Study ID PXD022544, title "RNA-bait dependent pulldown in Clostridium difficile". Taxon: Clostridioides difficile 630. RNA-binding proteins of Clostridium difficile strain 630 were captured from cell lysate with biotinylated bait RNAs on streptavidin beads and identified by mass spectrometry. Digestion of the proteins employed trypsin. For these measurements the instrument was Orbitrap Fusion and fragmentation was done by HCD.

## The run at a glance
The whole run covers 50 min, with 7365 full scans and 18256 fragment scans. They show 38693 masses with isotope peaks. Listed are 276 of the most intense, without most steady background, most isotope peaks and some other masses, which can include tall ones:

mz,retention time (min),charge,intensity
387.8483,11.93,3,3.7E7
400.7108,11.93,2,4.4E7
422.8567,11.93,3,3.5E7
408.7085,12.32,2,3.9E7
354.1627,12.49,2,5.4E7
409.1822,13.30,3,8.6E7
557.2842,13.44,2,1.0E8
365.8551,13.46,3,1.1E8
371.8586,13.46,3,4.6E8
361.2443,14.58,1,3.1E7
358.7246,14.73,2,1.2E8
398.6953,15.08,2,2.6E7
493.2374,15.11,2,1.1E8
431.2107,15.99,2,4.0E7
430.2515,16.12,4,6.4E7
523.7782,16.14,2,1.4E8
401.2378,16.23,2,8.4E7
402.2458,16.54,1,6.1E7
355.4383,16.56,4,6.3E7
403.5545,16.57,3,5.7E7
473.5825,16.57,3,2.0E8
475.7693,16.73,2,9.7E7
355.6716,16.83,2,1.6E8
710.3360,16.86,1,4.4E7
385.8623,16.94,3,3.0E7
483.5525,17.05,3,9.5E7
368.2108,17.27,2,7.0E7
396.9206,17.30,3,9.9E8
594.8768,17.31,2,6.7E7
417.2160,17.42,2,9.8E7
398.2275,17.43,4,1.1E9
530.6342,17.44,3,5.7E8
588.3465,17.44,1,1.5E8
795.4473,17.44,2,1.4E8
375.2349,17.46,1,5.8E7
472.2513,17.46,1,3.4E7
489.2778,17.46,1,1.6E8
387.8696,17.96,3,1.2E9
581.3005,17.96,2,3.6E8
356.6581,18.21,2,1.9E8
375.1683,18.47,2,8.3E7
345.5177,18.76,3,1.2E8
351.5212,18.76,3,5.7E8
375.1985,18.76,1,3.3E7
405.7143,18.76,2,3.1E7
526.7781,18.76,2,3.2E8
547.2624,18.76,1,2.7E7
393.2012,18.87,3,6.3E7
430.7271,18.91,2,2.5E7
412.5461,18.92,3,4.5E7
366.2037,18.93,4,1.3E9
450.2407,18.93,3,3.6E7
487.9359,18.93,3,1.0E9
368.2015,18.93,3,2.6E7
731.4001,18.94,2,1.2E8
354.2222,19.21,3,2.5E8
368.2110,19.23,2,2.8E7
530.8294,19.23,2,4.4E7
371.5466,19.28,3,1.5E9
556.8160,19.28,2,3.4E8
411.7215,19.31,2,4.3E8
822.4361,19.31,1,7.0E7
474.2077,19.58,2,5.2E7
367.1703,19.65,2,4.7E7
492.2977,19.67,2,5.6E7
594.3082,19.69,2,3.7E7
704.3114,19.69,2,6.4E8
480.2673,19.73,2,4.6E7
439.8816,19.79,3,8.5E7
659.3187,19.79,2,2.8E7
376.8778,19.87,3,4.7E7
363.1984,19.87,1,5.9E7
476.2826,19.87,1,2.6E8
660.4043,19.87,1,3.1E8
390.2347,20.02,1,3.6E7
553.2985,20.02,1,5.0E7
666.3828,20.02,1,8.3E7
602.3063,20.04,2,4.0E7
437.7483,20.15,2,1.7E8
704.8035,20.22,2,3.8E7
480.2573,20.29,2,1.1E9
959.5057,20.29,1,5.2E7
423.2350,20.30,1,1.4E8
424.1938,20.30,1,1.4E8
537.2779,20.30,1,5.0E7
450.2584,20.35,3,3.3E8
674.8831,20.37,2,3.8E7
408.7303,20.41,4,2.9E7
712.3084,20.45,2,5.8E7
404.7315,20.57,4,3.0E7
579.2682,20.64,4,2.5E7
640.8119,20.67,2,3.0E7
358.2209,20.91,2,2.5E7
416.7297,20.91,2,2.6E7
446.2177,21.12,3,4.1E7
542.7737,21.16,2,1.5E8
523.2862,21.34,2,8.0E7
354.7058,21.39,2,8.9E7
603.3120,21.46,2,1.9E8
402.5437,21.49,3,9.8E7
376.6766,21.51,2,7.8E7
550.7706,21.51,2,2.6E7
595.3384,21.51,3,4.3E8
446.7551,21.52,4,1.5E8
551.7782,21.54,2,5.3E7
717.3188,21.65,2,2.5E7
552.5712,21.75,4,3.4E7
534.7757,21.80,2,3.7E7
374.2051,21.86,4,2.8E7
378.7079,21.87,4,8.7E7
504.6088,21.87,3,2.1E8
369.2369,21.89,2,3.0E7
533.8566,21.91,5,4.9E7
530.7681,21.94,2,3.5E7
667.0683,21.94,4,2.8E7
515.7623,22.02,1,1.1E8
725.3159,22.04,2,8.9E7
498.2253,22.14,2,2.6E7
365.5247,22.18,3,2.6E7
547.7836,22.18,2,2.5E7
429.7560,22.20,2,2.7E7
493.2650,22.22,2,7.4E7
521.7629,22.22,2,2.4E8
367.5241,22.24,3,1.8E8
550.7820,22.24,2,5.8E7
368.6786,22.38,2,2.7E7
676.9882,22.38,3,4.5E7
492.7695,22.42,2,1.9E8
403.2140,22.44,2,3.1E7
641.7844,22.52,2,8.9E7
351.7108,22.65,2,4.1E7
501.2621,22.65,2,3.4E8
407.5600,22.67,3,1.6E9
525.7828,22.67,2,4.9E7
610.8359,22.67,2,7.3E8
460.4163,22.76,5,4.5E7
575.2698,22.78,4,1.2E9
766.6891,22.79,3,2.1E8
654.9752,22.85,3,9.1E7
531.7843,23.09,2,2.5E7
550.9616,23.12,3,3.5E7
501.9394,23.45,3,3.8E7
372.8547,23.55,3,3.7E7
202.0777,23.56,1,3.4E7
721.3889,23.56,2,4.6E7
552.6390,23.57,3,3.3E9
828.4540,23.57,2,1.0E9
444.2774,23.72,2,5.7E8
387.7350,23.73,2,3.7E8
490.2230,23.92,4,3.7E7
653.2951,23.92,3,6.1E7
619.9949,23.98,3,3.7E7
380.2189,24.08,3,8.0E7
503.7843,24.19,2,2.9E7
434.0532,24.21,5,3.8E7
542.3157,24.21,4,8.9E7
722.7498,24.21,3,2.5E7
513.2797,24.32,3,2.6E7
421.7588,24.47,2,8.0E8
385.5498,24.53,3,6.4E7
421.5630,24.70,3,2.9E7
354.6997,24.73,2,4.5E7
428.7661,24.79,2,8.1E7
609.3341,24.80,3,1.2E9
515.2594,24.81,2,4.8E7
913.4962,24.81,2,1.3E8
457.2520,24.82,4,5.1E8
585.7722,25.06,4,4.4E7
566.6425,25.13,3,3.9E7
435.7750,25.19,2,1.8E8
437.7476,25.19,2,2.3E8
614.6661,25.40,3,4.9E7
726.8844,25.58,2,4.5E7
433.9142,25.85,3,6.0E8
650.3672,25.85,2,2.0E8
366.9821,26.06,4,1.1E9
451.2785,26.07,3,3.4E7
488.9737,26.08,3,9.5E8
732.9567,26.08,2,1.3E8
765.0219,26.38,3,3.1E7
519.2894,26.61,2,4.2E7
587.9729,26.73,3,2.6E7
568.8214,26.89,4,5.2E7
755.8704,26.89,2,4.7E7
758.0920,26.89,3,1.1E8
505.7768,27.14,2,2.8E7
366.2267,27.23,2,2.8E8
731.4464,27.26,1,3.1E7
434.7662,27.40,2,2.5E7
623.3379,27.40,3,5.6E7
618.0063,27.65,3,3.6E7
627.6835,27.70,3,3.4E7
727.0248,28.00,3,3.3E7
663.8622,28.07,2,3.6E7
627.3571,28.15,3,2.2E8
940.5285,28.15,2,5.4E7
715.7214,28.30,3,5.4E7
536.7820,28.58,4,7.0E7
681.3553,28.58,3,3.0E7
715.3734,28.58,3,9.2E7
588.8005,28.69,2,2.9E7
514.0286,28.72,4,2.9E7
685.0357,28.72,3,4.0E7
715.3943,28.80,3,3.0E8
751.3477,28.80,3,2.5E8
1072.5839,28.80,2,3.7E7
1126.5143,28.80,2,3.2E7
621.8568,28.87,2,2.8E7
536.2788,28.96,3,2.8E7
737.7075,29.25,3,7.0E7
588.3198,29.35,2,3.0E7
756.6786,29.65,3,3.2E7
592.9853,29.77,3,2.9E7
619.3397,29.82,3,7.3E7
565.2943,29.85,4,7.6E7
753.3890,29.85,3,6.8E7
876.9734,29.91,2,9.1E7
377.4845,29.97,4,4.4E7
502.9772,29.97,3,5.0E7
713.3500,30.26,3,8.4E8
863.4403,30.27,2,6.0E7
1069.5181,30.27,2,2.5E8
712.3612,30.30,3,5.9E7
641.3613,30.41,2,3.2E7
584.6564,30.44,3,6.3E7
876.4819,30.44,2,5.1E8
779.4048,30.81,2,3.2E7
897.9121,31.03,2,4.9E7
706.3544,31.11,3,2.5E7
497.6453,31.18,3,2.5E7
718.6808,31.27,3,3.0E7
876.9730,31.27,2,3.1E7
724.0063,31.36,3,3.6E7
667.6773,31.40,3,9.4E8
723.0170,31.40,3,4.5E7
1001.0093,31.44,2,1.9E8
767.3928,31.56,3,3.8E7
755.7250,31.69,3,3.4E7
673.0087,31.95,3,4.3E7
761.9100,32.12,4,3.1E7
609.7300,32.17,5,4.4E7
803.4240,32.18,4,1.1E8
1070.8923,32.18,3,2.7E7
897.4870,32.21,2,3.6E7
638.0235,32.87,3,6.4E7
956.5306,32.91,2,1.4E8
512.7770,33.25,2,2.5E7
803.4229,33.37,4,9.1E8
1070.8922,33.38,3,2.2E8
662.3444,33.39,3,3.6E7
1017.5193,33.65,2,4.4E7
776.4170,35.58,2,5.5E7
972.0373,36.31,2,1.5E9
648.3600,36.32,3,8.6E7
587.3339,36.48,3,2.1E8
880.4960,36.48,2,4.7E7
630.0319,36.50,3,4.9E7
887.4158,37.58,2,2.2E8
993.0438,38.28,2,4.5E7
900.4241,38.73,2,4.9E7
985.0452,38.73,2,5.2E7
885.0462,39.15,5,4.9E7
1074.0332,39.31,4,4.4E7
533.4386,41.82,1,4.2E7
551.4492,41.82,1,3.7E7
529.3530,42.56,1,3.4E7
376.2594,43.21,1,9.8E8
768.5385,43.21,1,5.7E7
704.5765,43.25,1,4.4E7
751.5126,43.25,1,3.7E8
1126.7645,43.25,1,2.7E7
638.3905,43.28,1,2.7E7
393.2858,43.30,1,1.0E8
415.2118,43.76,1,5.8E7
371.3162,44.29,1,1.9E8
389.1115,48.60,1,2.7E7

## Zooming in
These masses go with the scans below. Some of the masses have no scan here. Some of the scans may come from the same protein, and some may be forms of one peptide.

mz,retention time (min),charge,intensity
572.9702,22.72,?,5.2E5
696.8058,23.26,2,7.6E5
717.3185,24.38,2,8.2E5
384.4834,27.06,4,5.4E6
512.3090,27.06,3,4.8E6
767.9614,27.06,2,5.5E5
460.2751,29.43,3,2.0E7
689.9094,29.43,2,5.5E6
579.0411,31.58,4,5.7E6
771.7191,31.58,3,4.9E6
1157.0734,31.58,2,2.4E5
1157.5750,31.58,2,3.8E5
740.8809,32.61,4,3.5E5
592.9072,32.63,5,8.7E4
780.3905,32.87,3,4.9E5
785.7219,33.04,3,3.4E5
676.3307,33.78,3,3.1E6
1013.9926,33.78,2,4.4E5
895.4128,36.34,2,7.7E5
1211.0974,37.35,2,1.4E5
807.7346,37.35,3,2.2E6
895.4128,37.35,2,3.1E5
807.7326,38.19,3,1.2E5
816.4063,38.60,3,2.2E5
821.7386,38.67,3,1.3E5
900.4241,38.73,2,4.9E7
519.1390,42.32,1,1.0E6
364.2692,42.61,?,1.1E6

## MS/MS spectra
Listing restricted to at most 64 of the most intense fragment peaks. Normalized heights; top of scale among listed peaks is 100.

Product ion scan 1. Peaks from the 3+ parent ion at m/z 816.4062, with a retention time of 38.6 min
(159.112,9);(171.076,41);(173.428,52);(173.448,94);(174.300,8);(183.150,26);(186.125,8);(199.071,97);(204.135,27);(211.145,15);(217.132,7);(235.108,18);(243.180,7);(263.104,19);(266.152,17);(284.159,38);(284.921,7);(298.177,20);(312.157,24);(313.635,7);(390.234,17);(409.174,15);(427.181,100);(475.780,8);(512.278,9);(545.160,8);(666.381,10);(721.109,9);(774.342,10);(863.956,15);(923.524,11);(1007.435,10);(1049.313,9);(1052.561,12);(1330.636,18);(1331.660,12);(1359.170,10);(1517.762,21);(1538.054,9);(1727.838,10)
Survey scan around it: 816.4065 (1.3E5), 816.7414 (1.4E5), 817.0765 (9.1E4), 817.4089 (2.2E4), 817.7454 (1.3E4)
Fragment matches: 204.135 is y2 +GK, 390.234 is y4 +SV, 666.381 is y6 +LY, 923.524 is y8 +EK, 1052.561 is y9 +E, 1330.636 is y11 +DY, 863.956 is y15++, 199.071 is b2 +[+26.0157]-DG, 312.157 is b3 +I, 427.181 is b4 +D, 186.125 is y2-H2O, 409.174 is b4-H2O, 171.076 is a2, 284.159 is a3, 183.150 is int. PL-CO, 211.145 is int. PL, 235.108 is int. DF-CO, 263.104 is int. DF, 298.177 is int. PLS
Top candidate: [+26.0157]-DGIDFFPLSVDYEEKLYSVGK
Probability correct: 0.85
Protein: Polyribonucleotide nucleotidyltransferase (pnp, Q18BI4)

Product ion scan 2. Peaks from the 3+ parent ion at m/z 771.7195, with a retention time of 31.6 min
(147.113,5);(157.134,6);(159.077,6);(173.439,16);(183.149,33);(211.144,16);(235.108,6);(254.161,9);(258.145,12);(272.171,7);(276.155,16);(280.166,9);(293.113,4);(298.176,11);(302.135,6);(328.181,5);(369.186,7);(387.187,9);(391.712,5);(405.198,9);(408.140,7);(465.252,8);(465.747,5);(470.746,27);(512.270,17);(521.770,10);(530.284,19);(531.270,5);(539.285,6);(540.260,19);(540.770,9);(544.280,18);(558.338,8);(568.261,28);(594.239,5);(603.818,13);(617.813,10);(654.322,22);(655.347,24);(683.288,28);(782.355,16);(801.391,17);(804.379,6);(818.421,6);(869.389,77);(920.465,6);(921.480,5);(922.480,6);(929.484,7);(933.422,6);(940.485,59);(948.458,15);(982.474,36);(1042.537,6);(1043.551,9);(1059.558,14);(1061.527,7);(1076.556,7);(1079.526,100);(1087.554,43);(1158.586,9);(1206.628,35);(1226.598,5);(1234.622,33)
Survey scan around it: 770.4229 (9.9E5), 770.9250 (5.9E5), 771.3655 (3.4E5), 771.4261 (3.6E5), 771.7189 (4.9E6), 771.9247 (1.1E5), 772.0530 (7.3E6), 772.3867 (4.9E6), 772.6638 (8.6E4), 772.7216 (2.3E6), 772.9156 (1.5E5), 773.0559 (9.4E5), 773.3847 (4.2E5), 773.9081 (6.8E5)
Fragment matches: 147.113 is y1 +K, 276.155 is y2 +E, 405.198 is y3 +E, 568.261 is y4 +Y, 683.288 is y5 +D, 782.355 is y6 +V, 869.389 is y7 +S, 982.474 is y8 +L, 1079.526 is y9 +P, 1226.598 is y10 +F, 801.391 is y13++ +IDF, 159.077 is b2 +SA, 655.347 is b6, 328.181 is b6++, 940.485 is b9 +GID, 470.746 is b9++, 1087.554 is b10 +F, 544.280 is b10++, 1234.622 is b11 +F, 617.813 is b11++, 258.145 is y2-H2O, 387.187 is y3-H2O, 922.480 is b9-H2O, 1059.558 is a10, 1206.628 is a11, 183.149 is int. PL-CO, 211.144 is int. PL, 254.161 is int. PR, 280.166 is int. PLS-H2O, 293.113 is int. YE, 298.176 is int. PLS, 302.135 is int. SVD, 369.186 is int. PRD, 408.140 is int. DYE, 512.270 is int. PLSVD, 654.322 is int. PRDGID
Top candidate: SAKPRDGIDFFPLSVDYEEK
Probability correct: 0.99
Protein: Polyribonucleotide nucleotidyltransferase (pnp, Q18BI4)

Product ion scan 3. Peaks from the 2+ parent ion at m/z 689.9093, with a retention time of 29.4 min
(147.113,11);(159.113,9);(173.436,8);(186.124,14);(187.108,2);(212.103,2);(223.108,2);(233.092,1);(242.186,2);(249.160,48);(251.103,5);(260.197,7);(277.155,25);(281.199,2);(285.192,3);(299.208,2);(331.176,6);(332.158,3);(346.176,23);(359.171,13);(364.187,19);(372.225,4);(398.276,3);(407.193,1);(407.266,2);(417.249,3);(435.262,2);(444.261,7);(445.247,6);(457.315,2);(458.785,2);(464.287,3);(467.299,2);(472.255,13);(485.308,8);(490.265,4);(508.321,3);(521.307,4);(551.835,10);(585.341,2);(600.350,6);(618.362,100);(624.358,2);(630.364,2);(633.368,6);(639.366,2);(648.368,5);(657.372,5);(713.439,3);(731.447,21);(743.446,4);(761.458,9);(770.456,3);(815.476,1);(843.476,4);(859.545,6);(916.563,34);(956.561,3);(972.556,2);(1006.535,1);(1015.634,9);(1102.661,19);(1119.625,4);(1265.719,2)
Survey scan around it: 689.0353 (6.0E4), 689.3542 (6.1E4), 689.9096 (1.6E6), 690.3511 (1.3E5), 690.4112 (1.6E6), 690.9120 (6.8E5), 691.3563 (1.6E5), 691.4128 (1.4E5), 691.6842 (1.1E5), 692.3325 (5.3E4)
Fragment matches: 147.113 is y1 +K, 260.197 is y2 +L, 407.266 is y3 +F, 464.287 is y4 +G, 521.307 is y5 +G, 618.362 is y6 +P, 731.447 is y7 +I, 859.545 is y8 +K, 916.563 is y9 +G, 458.785 is y9++, 1015.634 is y10 +V, 508.321 is y10++, 1102.661 is y11 +S, 551.835 is y11++, 1265.719 is y12 +Y, 633.368 is y12++, 277.155 is b2 +LY, 364.187 is b3 +S, 648.368 is b6 +VGK, 761.458 is b7 +I, 972.556 is b10 +PGG, 1119.625 is b11 +F, 242.186 is y2-H2O, 624.358 is y12-H2O++, 346.176 is b3-H2O, 445.247 is b4-H2O, 630.364 is b6-H2O, 743.446 is b7-H2O, 372.225 is b7-H2O++, 249.160 is a2, 159.113 is int. SV-CO, 186.124 is int. GK, 187.108 is int. SV, 212.103 is int. PGG, 223.108 is int. YS-CO, 233.092 is int. YS-H2O, 251.103 is int. YS, 285.192 is int. VGK, 299.208 is int. GKI, 359.171 is int. PGGF, 398.276 is int. VGKI, 407.193 is int. YSVG, 472.255 is int. PGGFL
Top candidate: LYSVGKIPGGFLK
Probability correct: 0.99
Protein: Polyribonucleotide nucleotidyltransferase (pnp, Q18BI4)

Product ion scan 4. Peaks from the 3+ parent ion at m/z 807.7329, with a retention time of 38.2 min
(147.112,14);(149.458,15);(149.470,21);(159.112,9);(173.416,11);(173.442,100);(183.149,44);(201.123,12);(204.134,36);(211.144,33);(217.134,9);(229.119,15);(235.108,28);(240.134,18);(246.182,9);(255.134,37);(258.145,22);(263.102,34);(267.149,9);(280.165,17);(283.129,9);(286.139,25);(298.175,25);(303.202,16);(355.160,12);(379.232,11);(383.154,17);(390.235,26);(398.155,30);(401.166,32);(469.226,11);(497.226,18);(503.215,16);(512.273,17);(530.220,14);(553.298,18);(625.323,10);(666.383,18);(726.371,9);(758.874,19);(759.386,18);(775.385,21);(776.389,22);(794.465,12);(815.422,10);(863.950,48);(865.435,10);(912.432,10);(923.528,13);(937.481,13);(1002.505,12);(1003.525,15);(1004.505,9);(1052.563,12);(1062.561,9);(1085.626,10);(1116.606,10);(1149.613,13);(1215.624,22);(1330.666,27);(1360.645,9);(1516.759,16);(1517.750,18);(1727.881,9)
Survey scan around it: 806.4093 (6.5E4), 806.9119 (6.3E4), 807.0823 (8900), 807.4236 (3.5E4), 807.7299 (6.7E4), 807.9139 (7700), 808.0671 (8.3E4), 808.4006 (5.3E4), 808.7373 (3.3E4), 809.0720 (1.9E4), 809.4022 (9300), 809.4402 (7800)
Relative to scan 1, this peptide measures about 26.02 Da lighter. Shared peaks include that scan's y2, y4, y6, y8, y9 and y15++. Shifted by that mass: that scan's b3 to 286.139, b4 to 401.166.
Fragment matches: 147.112 is y1 +K, 204.134 is y2 +G, 303.202 is y3 +V, 390.235 is y4 +S, 553.298 is y5 +Y, 666.383 is y6 +L, 923.528 is y8 +EK, 1052.563 is y9 +E, 1215.624 is y10 +Y, 1330.666 is y11 +D, 1516.759 is y13 +SV, 758.874 is y13++, 815.422 is y14++ +L, 863.950 is y15++ +P, 937.481 is y16++ +F, 286.139 is b3 +DGI, 401.166 is b4 +D, 1002.505 is y17-NH3++, 383.154 is b4-H2O, 530.220 is b5-H2O, 258.145 is a3, 280.165 is int. PLS-H2O, 298.175 is int. PLS, 512.273 is int. PLSVD, 1517.750 is y13 iso1
Top candidate: DGIDFFPLSVDYEEKLYSVGK
Probability correct: 0.99
Protein: Polyribonucleotide nucleotidyltransferase (pnp, Q18BI4)

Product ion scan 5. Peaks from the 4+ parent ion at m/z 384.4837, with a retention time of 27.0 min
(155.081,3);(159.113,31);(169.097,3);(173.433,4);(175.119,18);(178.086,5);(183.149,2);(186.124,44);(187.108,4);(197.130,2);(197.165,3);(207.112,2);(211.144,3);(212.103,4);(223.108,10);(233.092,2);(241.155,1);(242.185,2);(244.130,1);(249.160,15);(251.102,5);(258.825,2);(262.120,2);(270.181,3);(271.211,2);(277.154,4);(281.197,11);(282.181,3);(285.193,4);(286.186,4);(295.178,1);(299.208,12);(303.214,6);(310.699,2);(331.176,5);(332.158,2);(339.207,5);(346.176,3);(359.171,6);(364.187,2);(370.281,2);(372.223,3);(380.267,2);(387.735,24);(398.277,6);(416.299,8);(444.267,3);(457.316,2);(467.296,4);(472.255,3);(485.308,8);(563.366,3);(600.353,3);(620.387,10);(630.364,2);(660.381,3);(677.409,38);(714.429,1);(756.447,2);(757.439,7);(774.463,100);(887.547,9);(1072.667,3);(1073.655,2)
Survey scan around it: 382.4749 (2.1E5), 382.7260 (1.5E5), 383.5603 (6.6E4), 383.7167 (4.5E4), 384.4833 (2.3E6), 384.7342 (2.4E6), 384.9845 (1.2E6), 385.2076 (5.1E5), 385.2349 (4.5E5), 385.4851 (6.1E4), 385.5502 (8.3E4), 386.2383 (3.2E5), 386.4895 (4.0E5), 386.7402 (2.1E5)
Against scan 3, the neutral mass is about 156.10 Da heavier. Recurring here: scan 3's b2 and b3. Shifted by that mass: that scan's y1 to 303.214 (y2 here), y2 to 416.299 (y3 here), y3 to 563.366 (y4 here), y4 to 620.387 (y5 here), y5 to 677.409 (y6 here).
Fragment matches: 175.119 is y1 +R, 303.214 is y2 +K, 416.299 is y3 +L, 563.366 is y4 +F, 620.387 is y5 +G, 310.699 is y5++, 677.409 is y6 +G, 339.207 is y6++, 774.463 is y7 +P, 387.735 is y7++, 258.825 is y7+++, 887.547 is y8 +I, 1072.667 is y10 +GK, 277.154 is b2 +LY, 364.187 is b3 +S, 286.186 is y2-NH3, 660.381 is y6-NH3, 757.439 is y7-NH3, 346.176 is b3-H2O, 630.364 is b6-H2O, 372.223 is b7-H2O++, 249.160 is a2, 155.081 is int. PG, 159.113 is int. SV-CO, 169.097 is int. SV-H2O, 183.149 is int. IP-CO, 186.124 is int. GK, 187.108 is int. SV, 211.144 is int. IP, 212.103 is int. PGG, 223.108 is int. YS-CO, 233.092 is int. YS-H2O, 242.185 is int. KI, 244.130 is int. SVG, 251.102 is int. YS, 262.120 is int. GGF, 285.193 is int. VGK, 299.208 is int. GKI, 359.171 is int. PGGF, 398.277 is int. VGKI, 472.255 is int. PGGFL, 600.353 is int. PGGFLK
Top candidate: LYSVGKIPGGFLKR
Probability correct: 0.99
Protein: Polyribonucleotide nucleotidyltransferase (pnp, Q18BI4)

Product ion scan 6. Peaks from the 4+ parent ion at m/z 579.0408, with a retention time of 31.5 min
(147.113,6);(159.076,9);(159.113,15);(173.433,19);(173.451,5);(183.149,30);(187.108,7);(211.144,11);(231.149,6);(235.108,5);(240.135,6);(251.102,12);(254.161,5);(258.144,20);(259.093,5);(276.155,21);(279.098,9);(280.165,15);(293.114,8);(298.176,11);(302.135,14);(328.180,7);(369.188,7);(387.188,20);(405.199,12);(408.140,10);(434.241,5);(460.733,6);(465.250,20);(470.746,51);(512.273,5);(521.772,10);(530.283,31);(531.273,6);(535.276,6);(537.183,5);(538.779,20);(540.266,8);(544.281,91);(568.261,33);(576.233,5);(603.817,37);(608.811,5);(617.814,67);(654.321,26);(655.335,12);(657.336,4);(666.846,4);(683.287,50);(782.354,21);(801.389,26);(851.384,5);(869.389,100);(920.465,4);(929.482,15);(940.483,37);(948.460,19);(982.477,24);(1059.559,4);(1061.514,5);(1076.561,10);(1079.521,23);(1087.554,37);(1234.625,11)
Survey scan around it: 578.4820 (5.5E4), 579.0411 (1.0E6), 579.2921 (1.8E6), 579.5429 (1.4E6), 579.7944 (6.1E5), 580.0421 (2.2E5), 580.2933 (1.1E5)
The same neutral mass as scan 2, at another charge and at about the same time. Recurring here: scan 2's y3, y4, y5, y6, y7, y8, y9 and y13++.
Fragment matches: 147.113 is y1 +K, 276.155 is y2 +E, 405.199 is y3 +E, 568.261 is y4 +Y, 683.287 is y5 +D, 782.354 is y6 +V, 869.389 is y7 +S, 982.477 is y8 +L, 1079.521 is y9 +P, 540.266 is y9++, 801.389 is y13++, 159.076 is b2 +SA, 328.180 is b6++, 940.483 is b9 +GID, 470.746 is b9++, 1087.554 is b10 +F, 544.281 is b10++, 1234.625 is b11 +F, 617.814 is b11++, 258.144 is y2-H2O, 387.188 is y3-H2O, 851.384 is y7-H2O, 1061.514 is y9-H2O, 535.276 is b10-H2O++, 608.811 is b11-H2O++, 657.336 is b12-H2O++, 1059.559 is a10, 159.113 is int. SV-CO, 183.149 is int. PL-CO, 187.108 is int. SV, 211.144 is int. PL, 251.102 is int. DY-CO, 254.161 is int. PR, 259.093 is int. EE, 279.098 is int. DY, 280.165 is int. PLS-H2O, 293.114 is int. YE, 298.176 is int. PLS, 302.135 is int. SVD, 369.188 is int. PRD, 408.140 is int. DYE, 512.273 is int. PLSVD, 537.183 is int. DYEE, 654.321 is int. PRDGID
Top candidate: SAKPRDGIDFFPLSVDYEEK
Probability correct: 0.99
Protein: Polyribonucleotide nucleotidyltransferase (pnp, Q18BI4)

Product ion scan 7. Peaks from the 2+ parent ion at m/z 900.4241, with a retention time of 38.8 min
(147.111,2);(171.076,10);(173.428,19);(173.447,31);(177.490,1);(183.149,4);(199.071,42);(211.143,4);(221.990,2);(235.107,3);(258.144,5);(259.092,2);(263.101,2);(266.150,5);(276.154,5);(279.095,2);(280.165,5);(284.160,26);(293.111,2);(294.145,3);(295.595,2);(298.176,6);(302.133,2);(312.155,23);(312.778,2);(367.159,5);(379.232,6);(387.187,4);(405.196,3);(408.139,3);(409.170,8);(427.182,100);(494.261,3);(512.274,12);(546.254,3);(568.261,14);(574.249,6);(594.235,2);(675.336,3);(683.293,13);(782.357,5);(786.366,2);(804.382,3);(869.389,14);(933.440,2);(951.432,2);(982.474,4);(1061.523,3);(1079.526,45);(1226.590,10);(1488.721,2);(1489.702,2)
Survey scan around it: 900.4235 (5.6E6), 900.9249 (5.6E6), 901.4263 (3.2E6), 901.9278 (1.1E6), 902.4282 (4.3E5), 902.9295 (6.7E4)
Against scan 1, this peptide measures about 647.36 Da lighter. Recurring here: scan 1's b2, b3 and b4. Shifted by that mass: scan 1's y8 to 276.154 (y2 here), y9 to 405.196 (y3 here).
Fragment matches: 147.111 is y1 +K, 276.154 is y2 +E, 405.196 is y3 +E, 568.261 is y4 +Y, 683.293 is y5 +D, 782.357 is y6 +V, 869.389 is y7 +S, 982.474 is y8 +L, 1079.526 is y9 +P, 1226.590 is y10 +F, 199.071 is b2 +[+26.0157]-DG, 312.155 is b3 +I, 427.182 is b4 +D, 574.249 is b5 +F, 258.144 is y2-H2O, 387.187 is y3-H2O, 1061.523 is y9-H2O, 294.145 is b3-H2O, 409.170 is b4-H2O, 171.076 is a2, 284.160 is a3, 546.254 is a5, 183.149 is int. PL-CO, 211.143 is int. PL, 235.107 is int. DF-CO, 259.092 is int. EE, 263.101 is int. DF, 280.165 is int. PLS-H2O, 293.111 is int. YE, 298.176 is int. PLS, 302.133 is int. SVD, 408.139 is int. DYE, 512.274 is int. PLSVD, 675.336 is int. PLSVDY
Top candidate: [+26.0157]-DGIDFFPLSVDYEEK
Probability correct: 0.90
Protein: Polyribonucleotide nucleotidyltransferase (pnp, Q18BI4)

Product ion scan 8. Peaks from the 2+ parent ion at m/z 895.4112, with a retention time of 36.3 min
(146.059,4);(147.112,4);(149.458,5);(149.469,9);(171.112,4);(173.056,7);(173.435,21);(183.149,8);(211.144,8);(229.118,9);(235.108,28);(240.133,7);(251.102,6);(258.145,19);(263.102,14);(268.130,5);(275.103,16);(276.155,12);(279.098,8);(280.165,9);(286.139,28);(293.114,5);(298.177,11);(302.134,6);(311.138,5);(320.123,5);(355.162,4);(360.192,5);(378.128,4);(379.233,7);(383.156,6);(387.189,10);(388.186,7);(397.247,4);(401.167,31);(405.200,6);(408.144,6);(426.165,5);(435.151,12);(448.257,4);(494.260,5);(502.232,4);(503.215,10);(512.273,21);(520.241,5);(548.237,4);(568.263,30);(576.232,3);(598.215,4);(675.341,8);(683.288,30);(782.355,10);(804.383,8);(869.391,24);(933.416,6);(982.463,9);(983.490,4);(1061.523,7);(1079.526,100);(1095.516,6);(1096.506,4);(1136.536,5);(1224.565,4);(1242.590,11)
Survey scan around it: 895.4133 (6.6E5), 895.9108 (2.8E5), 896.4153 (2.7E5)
Fragment matches: -
Top candidate: no confident match

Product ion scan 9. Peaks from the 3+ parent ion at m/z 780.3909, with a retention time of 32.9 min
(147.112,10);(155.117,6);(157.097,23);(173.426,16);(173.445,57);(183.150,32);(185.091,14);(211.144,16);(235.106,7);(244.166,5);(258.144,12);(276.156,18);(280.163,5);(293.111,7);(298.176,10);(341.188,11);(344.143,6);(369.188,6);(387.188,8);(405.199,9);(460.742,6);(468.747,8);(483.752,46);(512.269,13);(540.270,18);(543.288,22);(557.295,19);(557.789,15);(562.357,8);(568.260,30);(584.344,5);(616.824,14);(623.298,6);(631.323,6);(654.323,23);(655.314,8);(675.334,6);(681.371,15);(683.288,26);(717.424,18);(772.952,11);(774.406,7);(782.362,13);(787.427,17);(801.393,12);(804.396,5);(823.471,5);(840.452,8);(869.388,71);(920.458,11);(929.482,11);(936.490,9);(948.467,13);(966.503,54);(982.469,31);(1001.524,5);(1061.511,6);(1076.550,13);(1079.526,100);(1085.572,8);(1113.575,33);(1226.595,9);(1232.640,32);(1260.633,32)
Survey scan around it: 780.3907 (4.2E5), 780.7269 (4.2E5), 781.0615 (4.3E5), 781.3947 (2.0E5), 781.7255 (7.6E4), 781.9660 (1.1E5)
Relative to scan 2, this peptide measures about 26.01 Da heavier. The peaks in common include scan 2's y4, y5, y6, y7, y8, y9, y10 and y13++. Moved by the same mass, divided by the ion's charge: that scan's b2 to 185.091, b6 to 681.371, b6++ to 341.188, b9 to 966.503, b9++ to 483.752.
Fragment matches: 147.112 is y1 +K, 276.156 is y2 +E, 405.199 is y3 +E, 568.260 is y4 +Y, 683.288 is y5 +D, 782.362 is y6 +V, 869.388 is y7 +S, 982.469 is y8 +L, 1079.526 is y9 +P, 540.270 is y9++, 1226.595 is y10 +F, 801.393 is y13++ +IDF, 185.091 is b2 +[+26.0157]-SA, 157.097 is b3++ +K, 681.371 is b6 +PRD, 341.188 is b6++, 966.503 is b9 +GID, 483.752 is b9++, 1113.575 is b10 +F, 557.295 is b10++, 1260.633 is b11 +F, 258.144 is y2-H2O, 387.188 is y3-H2O, 1061.511 is y9-H2O, 1085.572 is a10, 1232.640 is a11, 183.150 is int. PL-CO, 211.144 is int. PL, 293.111 is int. YE, 298.176 is int. PLS, 369.188 is int. PRD, 512.269 is int. PLSVD, 654.323 is int. PRDGID, 675.334 is int. PLSVDY
Top candidate: [+26.0157]-SAKPRDGIDFFPLSVDYEEK
Probability correct: 0.85
Protein: Polyribonucleotide nucleotidyltransferase (pnp, Q18BI4)

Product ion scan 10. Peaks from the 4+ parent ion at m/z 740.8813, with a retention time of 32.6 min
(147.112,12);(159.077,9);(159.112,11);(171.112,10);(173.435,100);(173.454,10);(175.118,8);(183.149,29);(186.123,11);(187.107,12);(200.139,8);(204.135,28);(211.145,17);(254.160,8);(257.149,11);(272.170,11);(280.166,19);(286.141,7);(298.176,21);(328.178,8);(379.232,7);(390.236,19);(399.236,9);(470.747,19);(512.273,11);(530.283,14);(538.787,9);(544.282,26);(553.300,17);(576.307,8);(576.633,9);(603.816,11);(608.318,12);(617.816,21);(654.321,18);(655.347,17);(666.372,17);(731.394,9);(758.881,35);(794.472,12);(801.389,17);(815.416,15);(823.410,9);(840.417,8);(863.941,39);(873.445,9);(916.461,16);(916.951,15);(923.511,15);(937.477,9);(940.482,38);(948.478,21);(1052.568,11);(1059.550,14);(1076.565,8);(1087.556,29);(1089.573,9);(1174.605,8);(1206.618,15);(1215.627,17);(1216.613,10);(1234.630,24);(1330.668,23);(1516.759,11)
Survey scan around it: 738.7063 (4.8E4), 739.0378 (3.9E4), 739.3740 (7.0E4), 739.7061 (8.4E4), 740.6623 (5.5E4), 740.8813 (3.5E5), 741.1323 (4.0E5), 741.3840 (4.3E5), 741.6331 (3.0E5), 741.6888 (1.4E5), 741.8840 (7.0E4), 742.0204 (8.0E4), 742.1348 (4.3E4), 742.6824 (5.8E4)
Against scan 4, this peptide measures about 539.32 Da heavier. The peaks in common include scan 4's y9, y10, y11, y13, y13++, y14++, y15++ and y16++. Shifted by that mass: scan 4's b4 to 940.482 (b9 here).
Fragment matches: 147.112 is y1 +K, 204.135 is y2 +G, 390.236 is y4 +SV, 553.300 is y5 +Y, 666.372 is y6 +L, 794.472 is y7 +K, 923.511 is y8 +E, 1052.568 is y9 +E, 1215.627 is y10 +Y, 608.318 is y10++, 1330.668 is y11 +D, 1516.759 is y13 +SV, 758.881 is y13++, 815.416 is y14++ +L, 863.941 is y15++ +P, 576.307 is y15+++, 937.477 is y16++ +F, 159.077 is b2 +SA, 655.347 is b6, 328.178 is b6++, 940.482 is b9 +GID, 470.747 is b9++, 1087.556 is b10 +F, 544.282 is b10++, 1234.630 is b11 +F, 617.816 is b11++, 873.445 is b16++, 186.123 is y2-H2O, 187.107 is y2-NH3, 1216.613 is b11-H2O, 171.112 is int. GI, 183.149 is int. PL-CO, 200.139 is int. AK, 211.145 is int. PL, 254.160 is int. PR, 280.166 is int. PLS-H2O, 286.141 is int. DGI, 298.176 is int. PLS, 512.273 is int. PLSVD, 654.321 is int. PRDGID
Top candidate: SAKPRDGIDFFPLSVDYEEKLYSVGK
Probability correct: 0.99
Protein: Polyribonucleotide nucleotidyltransferase (pnp, Q18BI4)

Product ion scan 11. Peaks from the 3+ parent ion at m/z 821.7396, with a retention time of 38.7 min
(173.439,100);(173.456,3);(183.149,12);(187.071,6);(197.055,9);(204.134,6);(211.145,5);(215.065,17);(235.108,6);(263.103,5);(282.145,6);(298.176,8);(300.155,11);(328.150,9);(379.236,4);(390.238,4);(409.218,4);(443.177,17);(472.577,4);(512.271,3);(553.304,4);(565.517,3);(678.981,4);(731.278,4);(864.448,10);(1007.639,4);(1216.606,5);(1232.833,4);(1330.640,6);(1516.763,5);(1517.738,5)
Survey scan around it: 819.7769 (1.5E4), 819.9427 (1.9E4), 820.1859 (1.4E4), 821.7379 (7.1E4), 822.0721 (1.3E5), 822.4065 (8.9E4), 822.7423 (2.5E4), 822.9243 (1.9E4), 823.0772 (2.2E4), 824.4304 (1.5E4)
Fragment matches: 204.134 is y2 +GK, 390.238 is y4 +SV, 553.304 is y5 +Y, 1330.640 is y11, 1516.763 is y13 +SV, 215.065 is b2 +[+42.0106]-DG, 328.150 is b3 +I, 443.177 is b4 +D, 197.055 is b2-H2O, 187.071 is a2, 300.155 is a3, 298.176 is int. PLS, 512.271 is int. PLSVD
Top candidate: [+42.0106]-DGIDFFPLSVDYEEKLYSVGK
Probability correct: 0.40
Protein: Polyribonucleotide nucleotidyltransferase (pnp, Q18BI4), if the peptide is right

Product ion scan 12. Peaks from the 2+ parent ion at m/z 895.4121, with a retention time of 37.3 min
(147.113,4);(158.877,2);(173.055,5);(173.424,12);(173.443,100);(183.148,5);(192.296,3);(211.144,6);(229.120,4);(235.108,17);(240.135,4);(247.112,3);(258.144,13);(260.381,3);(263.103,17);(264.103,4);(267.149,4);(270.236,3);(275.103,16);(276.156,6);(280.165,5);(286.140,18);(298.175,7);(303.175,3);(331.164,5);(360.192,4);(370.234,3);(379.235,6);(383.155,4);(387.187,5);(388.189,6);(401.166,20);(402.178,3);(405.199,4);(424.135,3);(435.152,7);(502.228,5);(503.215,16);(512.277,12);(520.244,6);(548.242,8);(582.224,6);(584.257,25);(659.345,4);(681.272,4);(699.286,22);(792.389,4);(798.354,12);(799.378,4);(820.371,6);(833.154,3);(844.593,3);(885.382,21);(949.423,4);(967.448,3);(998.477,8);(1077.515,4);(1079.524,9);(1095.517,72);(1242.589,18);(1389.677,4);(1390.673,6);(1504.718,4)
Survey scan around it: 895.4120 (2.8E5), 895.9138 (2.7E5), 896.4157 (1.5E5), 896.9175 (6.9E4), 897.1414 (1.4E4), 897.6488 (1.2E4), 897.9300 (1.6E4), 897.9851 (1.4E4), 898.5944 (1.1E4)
Fragment matches: -
Top candidate: no confident match

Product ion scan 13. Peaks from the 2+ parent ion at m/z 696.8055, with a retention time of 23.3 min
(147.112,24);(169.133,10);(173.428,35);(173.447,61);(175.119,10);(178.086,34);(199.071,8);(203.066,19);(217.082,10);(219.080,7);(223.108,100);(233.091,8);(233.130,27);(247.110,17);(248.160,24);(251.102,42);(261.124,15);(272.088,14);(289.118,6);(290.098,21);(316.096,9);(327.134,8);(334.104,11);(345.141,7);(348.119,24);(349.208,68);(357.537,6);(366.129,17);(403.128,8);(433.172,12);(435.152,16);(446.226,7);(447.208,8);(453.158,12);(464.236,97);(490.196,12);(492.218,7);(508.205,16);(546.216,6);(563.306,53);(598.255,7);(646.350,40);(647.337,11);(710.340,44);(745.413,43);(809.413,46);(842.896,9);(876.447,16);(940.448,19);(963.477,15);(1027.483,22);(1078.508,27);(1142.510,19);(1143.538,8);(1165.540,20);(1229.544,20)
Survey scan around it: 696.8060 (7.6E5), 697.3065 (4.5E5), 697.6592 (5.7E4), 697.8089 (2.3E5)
Fragment matches: 147.112 is y1 +K, 248.160 is y2 +T, 349.208 is y3 +T, 464.236 is y4 +N[+0.9840], 563.306 is y5 +V, 710.340 is y6 +M[+15.9949], 809.413 is y7 +V, 940.448 is y8 +M, 1027.483 is y9 +S, 1142.510 is y10 +D, 1229.544 is y11 +S, 251.102 is b2 +YS, 366.129 is b3 +D, 453.158 is b4 +S, 446.226 is y4-H2O, 447.208 is y4-NH3, 745.413 is y7-CH4SO, 876.447 is y8-CH4SO, 963.477 is y9-CH4SO, 1078.508 is y10-CH4SO, 1165.540 is y11-CH4SO, 233.091 is b2-H2O, 348.119 is b3-H2O, 435.152 is b4-H2O, 223.108 is a2, 199.071 is int. N[+0.9840]T-H2O, 203.066 is int. SD, 217.082 is int. N[+0.9840]T, 219.080 is int. SM, 247.110 is int. VM[+15.9949], 272.088 is int. SDS-H2O, 290.098 is int. SDS, 433.172 is int. DSMV
Top candidate: YSDSMVM[+15.9949]VN[+0.9840]TTK
Probability correct: 0.99
Protein: Polyribonucleotide nucleotidyltransferase (pnp, Q18BI4)

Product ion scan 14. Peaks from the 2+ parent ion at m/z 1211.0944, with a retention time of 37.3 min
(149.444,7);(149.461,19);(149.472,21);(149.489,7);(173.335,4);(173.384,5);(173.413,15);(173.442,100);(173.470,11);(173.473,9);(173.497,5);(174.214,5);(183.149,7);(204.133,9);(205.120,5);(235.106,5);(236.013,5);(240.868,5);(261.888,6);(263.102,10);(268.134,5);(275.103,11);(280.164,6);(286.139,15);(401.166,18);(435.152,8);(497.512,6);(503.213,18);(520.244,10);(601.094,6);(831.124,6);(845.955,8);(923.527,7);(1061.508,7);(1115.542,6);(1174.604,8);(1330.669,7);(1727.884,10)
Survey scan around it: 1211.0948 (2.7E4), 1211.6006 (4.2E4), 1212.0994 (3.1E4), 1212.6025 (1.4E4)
Same neutral mass as scan 4, in a different charge state. Recurring here: that scan's b3, b4, y2, y8 and y11.
Fragment matches: 204.133 is y2 +GK, 923.527 is y8, 1330.669 is y11 +DYE, 286.139 is b3 +DGI, 401.166 is b4 +D, 268.134 is b3-H2O
Top candidate: DGIDFFPLSVDYEEKLYSVGK
Probability correct: 0.90
Protein: Polyribonucleotide nucleotidyltransferase (pnp, Q18BI4)

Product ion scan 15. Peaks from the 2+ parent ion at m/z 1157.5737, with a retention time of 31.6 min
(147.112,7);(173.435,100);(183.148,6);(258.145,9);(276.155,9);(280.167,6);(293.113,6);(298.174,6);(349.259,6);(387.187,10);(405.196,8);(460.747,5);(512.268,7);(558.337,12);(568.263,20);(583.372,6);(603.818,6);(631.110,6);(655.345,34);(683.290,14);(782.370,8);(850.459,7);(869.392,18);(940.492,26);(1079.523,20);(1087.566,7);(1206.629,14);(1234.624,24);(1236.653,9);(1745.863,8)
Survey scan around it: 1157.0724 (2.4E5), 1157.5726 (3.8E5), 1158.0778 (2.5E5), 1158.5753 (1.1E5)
Fragment matches: 147.112 is y1 +K, 276.155 is y2 +E, 405.196 is y3 +E, 568.263 is y4 +Y, 683.290 is y5 +D, 782.370 is y6 +V, 869.392 is y7 +S, 1079.523 is y9 +PL, 655.345 is b6, 940.492 is b9 +GID, 1087.566 is b10 +F, 1234.624 is b11 +F, 1745.863 is b16, 258.145 is y2-H2O, 387.187 is y3-H2O, 1206.629 is a11, 280.167 is int. PLS-H2O, 293.113 is int. YE, 298.174 is int. PLS
Top candidate: SAKPRDGIDFFPLSVDYEEK picked at isotope +1
Probability correct: 0.99
Protein: Polyribonucleotide nucleotidyltransferase (pnp, Q18BI4)

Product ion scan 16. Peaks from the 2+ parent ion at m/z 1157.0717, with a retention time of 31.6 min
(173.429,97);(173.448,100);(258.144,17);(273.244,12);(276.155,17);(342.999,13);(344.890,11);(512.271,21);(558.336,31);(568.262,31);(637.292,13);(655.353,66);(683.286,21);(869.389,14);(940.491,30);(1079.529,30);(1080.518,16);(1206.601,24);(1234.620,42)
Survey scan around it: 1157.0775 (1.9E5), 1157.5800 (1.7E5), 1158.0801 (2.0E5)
Same neutral mass as scan 6, in a different charge state and at about the same time. Recurring here: scan 6's b9, b11, y2, y4, y5, y7 and y9.
Fragment matches: 276.155 is y2 +EK, 568.262 is y4 +YE, 683.286 is y5 +D, 869.389 is y7 +SV, 1079.529 is y9 +PL, 655.353 is b6, 940.491 is b9 +GID, 1234.620 is b11 +FF, 258.144 is y2-H2O, 512.271 is int. PLSVD
Top candidate: SAKPRDGIDFFPLSVDYEEK
Probability correct: 0.90
Protein: Polyribonucleotide nucleotidyltransferase (pnp, Q18BI4)

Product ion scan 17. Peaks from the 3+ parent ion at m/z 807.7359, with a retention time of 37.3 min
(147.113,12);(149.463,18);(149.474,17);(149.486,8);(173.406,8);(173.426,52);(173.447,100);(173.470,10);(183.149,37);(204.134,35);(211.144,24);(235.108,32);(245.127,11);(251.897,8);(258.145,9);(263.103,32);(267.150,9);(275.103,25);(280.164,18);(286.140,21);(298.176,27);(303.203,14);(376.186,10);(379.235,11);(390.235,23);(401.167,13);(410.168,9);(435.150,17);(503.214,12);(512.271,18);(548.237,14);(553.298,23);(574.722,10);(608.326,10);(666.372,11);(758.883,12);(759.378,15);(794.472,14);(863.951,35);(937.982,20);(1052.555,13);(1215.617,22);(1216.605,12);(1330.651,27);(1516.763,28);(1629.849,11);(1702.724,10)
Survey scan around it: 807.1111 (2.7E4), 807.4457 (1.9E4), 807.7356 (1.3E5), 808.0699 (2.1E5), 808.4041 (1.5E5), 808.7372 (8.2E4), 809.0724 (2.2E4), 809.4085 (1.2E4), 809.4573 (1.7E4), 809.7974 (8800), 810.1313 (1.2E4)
The same precursor as scan 4. The peaks in common include scan 4's y5, y6, y9, y10, y11, y13, y13++ and y15++.
Fragment matches: 147.113 is y1 +K, 204.134 is y2 +G, 303.203 is y3 +V, 390.235 is y4 +S, 553.298 is y5 +Y, 666.372 is y6 +L, 794.472 is y7 +K, 1052.555 is y9 +EE, 1215.617 is y10 +Y, 608.326 is y10++, 1330.651 is y11 +D, 1516.763 is y13 +SV, 758.883 is y13++, 1629.849 is y14 +L, 863.951 is y15++ +P, 286.140 is b3 +DGI, 401.167 is b4 +D, 548.237 is b5 +F, 258.145 is a3, 280.164 is int. PLS-H2O, 298.176 is int. PLS, 376.186 is int. IDF, 512.271 is int. PLSVD
Top candidate: DGIDFFPLSVDYEEKLYSVGK
Probability correct: 0.99
Protein: Polyribonucleotide nucleotidyltransferase (pnp, Q18BI4)

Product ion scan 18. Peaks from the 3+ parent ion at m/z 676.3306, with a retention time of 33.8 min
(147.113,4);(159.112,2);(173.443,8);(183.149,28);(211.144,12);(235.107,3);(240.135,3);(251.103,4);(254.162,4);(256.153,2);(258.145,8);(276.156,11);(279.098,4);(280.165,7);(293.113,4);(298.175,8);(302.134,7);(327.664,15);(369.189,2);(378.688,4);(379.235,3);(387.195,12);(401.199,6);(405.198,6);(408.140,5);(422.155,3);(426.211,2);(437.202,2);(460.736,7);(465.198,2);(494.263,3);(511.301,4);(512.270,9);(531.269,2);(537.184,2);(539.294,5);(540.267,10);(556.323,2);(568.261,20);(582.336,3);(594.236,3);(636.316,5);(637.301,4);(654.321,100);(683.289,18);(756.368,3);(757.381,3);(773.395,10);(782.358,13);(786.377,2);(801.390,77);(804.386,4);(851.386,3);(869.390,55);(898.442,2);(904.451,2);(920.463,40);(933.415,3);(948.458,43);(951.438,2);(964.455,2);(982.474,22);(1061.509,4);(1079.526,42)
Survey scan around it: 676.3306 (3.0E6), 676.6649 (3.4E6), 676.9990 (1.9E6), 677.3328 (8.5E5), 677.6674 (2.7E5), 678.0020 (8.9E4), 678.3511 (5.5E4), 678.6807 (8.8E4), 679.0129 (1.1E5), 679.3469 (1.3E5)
Compared with scan 16, the neutral mass is about 286.16 Da lighter. Shared peaks include that scan's y2, y4, y5, y7 and y9. Moved by the same mass: scan 16's b6 to 369.189 (b3 here), b9 to 654.321 (b6 here), b11 to 948.458 (b8 here).
Fragment matches: 147.113 is y1 +K, 276.156 is y2 +E, 405.198 is y3 +E, 568.261 is y4 +Y, 683.289 is y5 +D, 782.358 is y6 +V, 869.390 is y7 +S, 982.474 is y8 +L, 1079.526 is y9 +P, 540.267 is y9++, 254.162 is b2 +PR, 369.189 is b3 +D, 426.211 is b4 +G, 539.294 is b5 +I, 654.321 is b6 +D, 327.664 is b6++, 801.390 is b7 +F, 401.199 is b7++, 948.458 is b8 +F, 258.145 is y2-H2O, 851.386 is y7-H2O, 964.455 is y8-H2O, 1061.509 is y9-H2O, 636.316 is b6-H2O, 511.301 is a5, 773.395 is a7, 920.463 is a8, 183.149 is int. PL-CO, 211.144 is int. PL, 251.103 is int. DY-CO, 279.098 is int. DY, 280.165 is int. PLS-H2O, 293.113 is int. YE, 298.175 is int. PLS, 302.134 is int. SVD, 408.140 is int. DYE, 422.155 is int. YEE, 465.198 is int. SVDY, 512.270 is int. PLSVD, 537.184 is int. DYEE
Top candidate: PRDGIDFFPLSVDYEEK
Probability correct: 0.99
Protein: Polyribonucleotide nucleotidyltransferase (pnp, Q18BI4)

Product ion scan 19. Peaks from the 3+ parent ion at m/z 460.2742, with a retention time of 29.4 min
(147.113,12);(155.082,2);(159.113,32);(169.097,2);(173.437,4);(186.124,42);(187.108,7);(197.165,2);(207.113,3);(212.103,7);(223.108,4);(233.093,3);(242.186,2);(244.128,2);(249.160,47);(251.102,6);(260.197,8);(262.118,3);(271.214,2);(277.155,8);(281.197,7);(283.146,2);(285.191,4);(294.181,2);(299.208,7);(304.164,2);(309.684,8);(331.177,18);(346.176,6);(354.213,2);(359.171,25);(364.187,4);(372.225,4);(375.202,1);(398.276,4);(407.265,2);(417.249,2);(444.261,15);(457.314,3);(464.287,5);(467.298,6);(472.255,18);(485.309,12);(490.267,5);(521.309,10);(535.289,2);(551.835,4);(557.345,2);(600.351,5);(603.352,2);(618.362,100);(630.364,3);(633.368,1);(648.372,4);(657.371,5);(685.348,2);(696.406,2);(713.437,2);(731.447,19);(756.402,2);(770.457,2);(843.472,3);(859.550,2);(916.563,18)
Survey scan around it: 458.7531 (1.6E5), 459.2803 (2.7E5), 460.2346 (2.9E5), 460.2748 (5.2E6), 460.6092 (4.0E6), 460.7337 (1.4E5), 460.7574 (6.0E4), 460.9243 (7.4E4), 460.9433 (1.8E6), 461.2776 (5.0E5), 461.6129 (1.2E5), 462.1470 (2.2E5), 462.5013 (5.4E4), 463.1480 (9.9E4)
Same neutral mass as scan 3, at another charge and at about the same time. The peaks in common include that scan's y3, y4, y5, y6, y7, y9, y11++ and y12++.
Fragment matches: 147.113 is y1 +K, 260.197 is y2 +L, 407.265 is y3 +F, 464.287 is y4 +G, 521.309 is y5 +G, 618.362 is y6 +P, 309.684 is y6++, 731.447 is y7 +I, 916.563 is y9 +GK, 551.835 is y11++ +SV, 633.368 is y12++ +Y, 277.155 is b2 +LY, 364.187 is b3 +S, 648.372 is b6 +VGK, 242.186 is y2-H2O, 346.176 is b3-H2O, 630.364 is b6-H2O, 372.225 is b7-H2O++, 249.160 is a2, 155.082 is int. PG, 159.113 is int. SV-CO, 169.097 is int. SV-H2O, 186.124 is int. GK, 187.108 is int. SV, 212.103 is int. PGG, 223.108 is int. YS-CO, 233.093 is int. YS-H2O, 244.128 is int. SVG, 251.102 is int. YS, 262.118 is int. GGF, 285.191 is int. VGK, 299.208 is int. GKI, 359.171 is int. PGGF, 375.202 is int. GGFL, 398.276 is int. VGKI, 472.255 is int. PGGFL
Top candidate: LYSVGKIPGGFLK
Probability correct: 0.99
Protein: Polyribonucleotide nucleotidyltransferase (pnp, Q18BI4)

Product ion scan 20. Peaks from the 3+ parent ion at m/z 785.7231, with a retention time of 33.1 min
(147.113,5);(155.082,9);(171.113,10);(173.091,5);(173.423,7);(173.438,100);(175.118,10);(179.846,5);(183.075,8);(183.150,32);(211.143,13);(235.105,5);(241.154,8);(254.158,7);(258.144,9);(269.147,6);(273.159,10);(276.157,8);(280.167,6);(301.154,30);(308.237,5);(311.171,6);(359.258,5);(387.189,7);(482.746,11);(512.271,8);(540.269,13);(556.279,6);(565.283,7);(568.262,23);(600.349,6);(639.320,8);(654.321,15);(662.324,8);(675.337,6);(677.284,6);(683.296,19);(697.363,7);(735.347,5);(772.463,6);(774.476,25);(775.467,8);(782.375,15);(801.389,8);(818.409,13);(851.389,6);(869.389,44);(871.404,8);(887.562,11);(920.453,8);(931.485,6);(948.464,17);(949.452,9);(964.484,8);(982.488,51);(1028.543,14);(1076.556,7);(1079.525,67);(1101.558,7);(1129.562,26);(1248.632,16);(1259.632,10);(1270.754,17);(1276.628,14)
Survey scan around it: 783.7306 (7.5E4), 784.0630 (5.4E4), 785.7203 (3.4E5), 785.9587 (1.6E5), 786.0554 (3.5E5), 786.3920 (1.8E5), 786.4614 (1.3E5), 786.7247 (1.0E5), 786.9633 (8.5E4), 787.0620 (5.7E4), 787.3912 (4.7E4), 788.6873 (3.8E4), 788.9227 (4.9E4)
Relative to scan 2, this peptide measures about 42.01 Da heavier. Recurring here: that scan's y1, y2, y4, y7, y9 and y13++. Moved by the same mass, divided by the ion's charge: that scan's b6 to 697.363, b9 to 982.488, b10 to 1129.562, b10++ to 565.283, b11 to 1276.628.
Fragment matches: 147.113 is y1 +K, 276.157 is y2 +E, 568.262 is y4 +YE, 869.389 is y7 +SVD, 1079.525 is y9 +PL, 540.269 is y9++, 801.389 is y13++, 697.363 is b6, 982.488 is b9 +GID, 1129.562 is b10 +F, 565.283 is b10++, 1276.628 is b11 +F, 258.144 is y2-H2O, 387.189 is y3-H2O, 183.075 is b2-H2O, 311.171 is b3-H2O, 964.484 is b9-H2O, 482.746 is b9-H2O++, 556.279 is b10-H2O++, 173.091 is a2, 1248.632 is a11, 171.113 is int. GI, 183.150 is int. PL-CO, 211.143 is int. PL, 512.271 is int. PLSVD, 654.321 is int. PRDGID, 675.337 is int. PLSVDY
Top candidate: [+42.0106]-SAKPRDGIDFFPLSVDYEEK
Probability correct: 0.80
Runners-up: SAK[+42.0106]PRDGIDFFPLSVDYEEK (0.10)
Protein: Polyribonucleotide nucleotidyltransferase (pnp, Q18BI4)

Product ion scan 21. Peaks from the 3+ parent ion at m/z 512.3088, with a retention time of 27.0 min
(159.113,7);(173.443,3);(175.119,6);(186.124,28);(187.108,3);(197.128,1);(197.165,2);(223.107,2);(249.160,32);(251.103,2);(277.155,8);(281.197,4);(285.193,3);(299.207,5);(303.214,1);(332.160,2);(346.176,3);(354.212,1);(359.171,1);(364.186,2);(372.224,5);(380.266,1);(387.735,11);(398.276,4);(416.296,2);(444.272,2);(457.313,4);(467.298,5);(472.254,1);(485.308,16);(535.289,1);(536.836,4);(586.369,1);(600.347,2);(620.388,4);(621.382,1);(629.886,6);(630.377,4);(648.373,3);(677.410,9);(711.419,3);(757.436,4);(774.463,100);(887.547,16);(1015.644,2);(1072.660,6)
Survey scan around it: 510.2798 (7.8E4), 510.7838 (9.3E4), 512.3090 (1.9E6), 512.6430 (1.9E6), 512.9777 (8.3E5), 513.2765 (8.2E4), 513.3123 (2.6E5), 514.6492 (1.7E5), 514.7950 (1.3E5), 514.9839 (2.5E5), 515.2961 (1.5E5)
Same neutral mass as scan 5, in a different charge state and at about the same time. The peaks in common include scan 5's y2, y3, y5, y6, y7, y7++, y8 and y10.
Fragment matches: 175.119 is y1 +R, 303.214 is y2 +K, 416.296 is y3 +L, 620.388 is y5 +GF, 677.410 is y6 +G, 774.463 is y7 +P, 387.735 is y7++, 887.547 is y8 +I, 444.272 is y8++, 1015.644 is y9 +K, 1072.660 is y10 +G, 536.836 is y10++, 586.369 is y11++ +V, 629.886 is y12++ +S, 711.419 is y13++ +Y, 277.155 is b2 +LY, 364.186 is b3 +S, 648.373 is b6 +VGK, 757.436 is y7-NH3, 346.176 is b3-H2O, 372.224 is b7-H2O++, 249.160 is a2, 159.113 is int. SV-CO, 186.124 is int. GK, 187.108 is int. SV, 223.107 is int. YS-CO, 251.103 is int. YS, 285.193 is int. VGK, 299.207 is int. GKI, 359.171 is int. PGGF, 398.276 is int. VGKI, 472.254 is int. PGGFL, 600.347 is int. PGGFLK
Top candidate: LYSVGKIPGGFLKR
Probability correct: 0.99
Protein: Polyribonucleotide nucleotidyltransferase (pnp, Q18BI4)

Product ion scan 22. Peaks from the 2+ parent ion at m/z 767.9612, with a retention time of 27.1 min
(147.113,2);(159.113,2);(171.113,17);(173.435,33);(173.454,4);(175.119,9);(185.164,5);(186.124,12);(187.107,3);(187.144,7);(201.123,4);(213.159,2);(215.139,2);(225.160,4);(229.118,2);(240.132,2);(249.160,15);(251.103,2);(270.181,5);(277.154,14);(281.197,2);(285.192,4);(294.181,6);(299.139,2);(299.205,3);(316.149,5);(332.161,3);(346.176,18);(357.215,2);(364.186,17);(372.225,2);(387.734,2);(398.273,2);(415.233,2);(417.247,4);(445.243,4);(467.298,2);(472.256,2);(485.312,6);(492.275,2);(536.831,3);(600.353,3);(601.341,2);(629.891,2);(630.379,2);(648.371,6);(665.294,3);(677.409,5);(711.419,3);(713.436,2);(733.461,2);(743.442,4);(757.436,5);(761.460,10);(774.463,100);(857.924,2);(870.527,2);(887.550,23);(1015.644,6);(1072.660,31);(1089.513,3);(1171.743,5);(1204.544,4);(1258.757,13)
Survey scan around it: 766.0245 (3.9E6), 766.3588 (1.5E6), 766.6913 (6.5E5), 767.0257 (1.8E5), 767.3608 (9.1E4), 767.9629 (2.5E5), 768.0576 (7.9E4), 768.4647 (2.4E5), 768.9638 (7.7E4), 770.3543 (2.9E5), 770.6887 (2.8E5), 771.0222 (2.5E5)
The same neutral mass as scan 5, at another charge and at about the same time. Shared peaks include that scan's b2, b3, y1, y6, y7, y7++, y8 and y10.
Fragment matches: 175.119 is y1 +R, 677.409 is y6, 774.463 is y7 +P, 387.734 is y7++, 887.550 is y8 +I, 1015.644 is y9 +K, 1072.660 is y10 +G, 536.831 is y10++, 1171.743 is y11 +V, 1258.757 is y12 +S, 629.891 is y12++, 711.419 is y13++ +Y, 277.154 is b2 +LY, 364.186 is b3 +S, 648.371 is b6 +VGK, 761.460 is b7 +I, 757.436 is y7-NH3, 870.527 is y8-NH3, 346.176 is b3-H2O, 445.243 is b4-H2O, 743.442 is b7-H2O, 372.225 is b7-H2O++, 249.160 is a2, 733.461 is a7, 159.113 is int. SV-CO, 186.124 is int. GK, 187.107 is int. SV, 251.103 is int. YS, 285.192 is int. VGK, 299.205 is int. GKI, 398.273 is int. VGKI, 472.256 is int. PGGFL, 600.353 is int. PGGFLK
Top candidate: LYSVGKIPGGFLKR
Probability correct: 0.99
Protein: Polyribonucleotide nucleotidyltransferase (pnp, Q18BI4)

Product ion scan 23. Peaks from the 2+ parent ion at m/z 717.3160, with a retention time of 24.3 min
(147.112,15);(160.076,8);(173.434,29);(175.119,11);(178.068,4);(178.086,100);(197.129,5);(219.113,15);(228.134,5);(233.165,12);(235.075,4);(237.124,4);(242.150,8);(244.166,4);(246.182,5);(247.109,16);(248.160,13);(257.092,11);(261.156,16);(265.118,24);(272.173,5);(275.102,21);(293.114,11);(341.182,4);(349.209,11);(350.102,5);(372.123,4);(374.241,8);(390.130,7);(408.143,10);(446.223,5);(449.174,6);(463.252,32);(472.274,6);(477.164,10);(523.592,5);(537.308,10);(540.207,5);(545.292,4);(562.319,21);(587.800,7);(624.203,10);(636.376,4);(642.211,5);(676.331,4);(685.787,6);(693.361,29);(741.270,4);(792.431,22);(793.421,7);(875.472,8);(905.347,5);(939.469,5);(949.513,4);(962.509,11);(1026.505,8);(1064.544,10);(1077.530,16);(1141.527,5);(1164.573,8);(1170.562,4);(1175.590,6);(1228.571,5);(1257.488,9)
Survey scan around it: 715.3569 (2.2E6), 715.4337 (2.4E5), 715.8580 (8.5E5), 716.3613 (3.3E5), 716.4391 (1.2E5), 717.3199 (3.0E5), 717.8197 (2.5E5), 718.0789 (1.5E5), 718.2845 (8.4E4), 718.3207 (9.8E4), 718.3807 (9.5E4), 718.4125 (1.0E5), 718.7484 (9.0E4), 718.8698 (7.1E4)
Relative to scan 13, this peptide measures about 41.02 Da heavier. Recurring here: scan 13's y1, y2 and y3.
Fragment matches: 147.112 is y1 +K, 248.160 is y2 +T, 349.209 is y3 +T, 463.252 is y4 +N, 562.319 is y5 +V, 693.361 is y6 +M, 792.431 is y7 +V, 939.469 is y8 +M[+15.9949], 1026.505 is y9 +S, 1141.527 is y10 +D, 1228.571 is y11 +S, 293.114 is b2 +[+42.0106]-YS, 408.143 is b3 +D, 642.211 is b5 +SM[+15.9949], 741.270 is b6 +V, 446.223 is y4-NH3, 545.292 is y5-NH3, 676.331 is y6-NH3, 875.472 is y8-CH4SO, 1077.530 is y10-CH4SO, 275.102 is b2-H2O, 390.130 is b3-H2O, 477.164 is b4-H2O, 624.203 is b5-H2O, 178.086 is a1, 265.118 is a2, 235.075 is int. SM[+15.9949], 350.102 is int. DSM[+15.9949], 449.174 is int. DSM[+15.9949]V
Top candidate: [+42.0106]-YSDSM[+15.9949]VMVNTTK
Probability correct: 0.90
Protein: Polyribonucleotide nucleotidyltransferase (pnp, Q18BI4)

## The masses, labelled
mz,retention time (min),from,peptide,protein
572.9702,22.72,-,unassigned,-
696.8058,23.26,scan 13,YSDSMVM[+15.9949]VN[+0.9840]TTK,pnp
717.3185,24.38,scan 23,[+42.0106]-YSDSM[+15.9949]VMVNTTK,pnp
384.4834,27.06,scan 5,LYSVGKIPGGFLKR,pnp
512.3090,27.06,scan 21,LYSVGKIPGGFLKR,pnp
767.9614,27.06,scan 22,LYSVGKIPGGFLKR,pnp
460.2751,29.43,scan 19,LYSVGKIPGGFLK,pnp
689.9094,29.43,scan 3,LYSVGKIPGGFLK,pnp
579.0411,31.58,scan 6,SAKPRDGIDFFPLSVDYEEK,pnp
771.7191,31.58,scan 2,SAKPRDGIDFFPLSVDYEEK,pnp
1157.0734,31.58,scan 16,SAKPRDGIDFFPLSVDYEEK,pnp
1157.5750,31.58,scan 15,SAKPRDGIDFFPLSVDYEEK picked at isotope +1,pnp
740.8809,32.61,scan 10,SAKPRDGIDFFPLSVDYEEKLYSVGK,pnp
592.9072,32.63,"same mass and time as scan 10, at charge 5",SAKPRDGIDFFPLSVDYEEKLYSVGK,pnp
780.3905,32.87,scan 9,[+26.0157]-SAKPRDGIDFFPLSVDYEEK,pnp
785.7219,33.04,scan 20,[+42.0106]-SAKPRDGIDFFPLSVDYEEK (site uncertain),pnp
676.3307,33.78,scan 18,PRDGIDFFPLSVDYEEK,pnp
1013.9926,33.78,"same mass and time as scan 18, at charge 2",PRDGIDFFPLSVDYEEK,pnp
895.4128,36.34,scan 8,unassigned,-
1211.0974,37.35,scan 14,DGIDFFPLSVDYEEKLYSVGK,pnp
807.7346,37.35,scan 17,DGIDFFPLSVDYEEKLYSVGK,pnp
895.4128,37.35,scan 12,unassigned,-
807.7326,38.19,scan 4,DGIDFFPLSVDYEEKLYSVGK,pnp
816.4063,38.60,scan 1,[+26.0157]-DGIDFFPLSVDYEEKLYSVGK,pnp
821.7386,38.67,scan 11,[+42.0106]-DGIDFFPLSVDYEEKLYSVGK (only a guess),"pnp, if the peptide is right"
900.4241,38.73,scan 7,[+26.0157]-DGIDFFPLSVDYEEK,pnp
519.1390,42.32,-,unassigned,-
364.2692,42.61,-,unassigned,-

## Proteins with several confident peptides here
- Scans 1, 2, 3, 4, 5, 6, 7, 9, 10, 13, 14, 15, 16, 17, 18, 19, 20, 21, 22 and 23: 8 peptides of Polyribonucleotide nucleotidyltransferase (pnp, Q18BI4). These scans cover residues 35-80 of its 703 residues. Scan 11 may belong here too.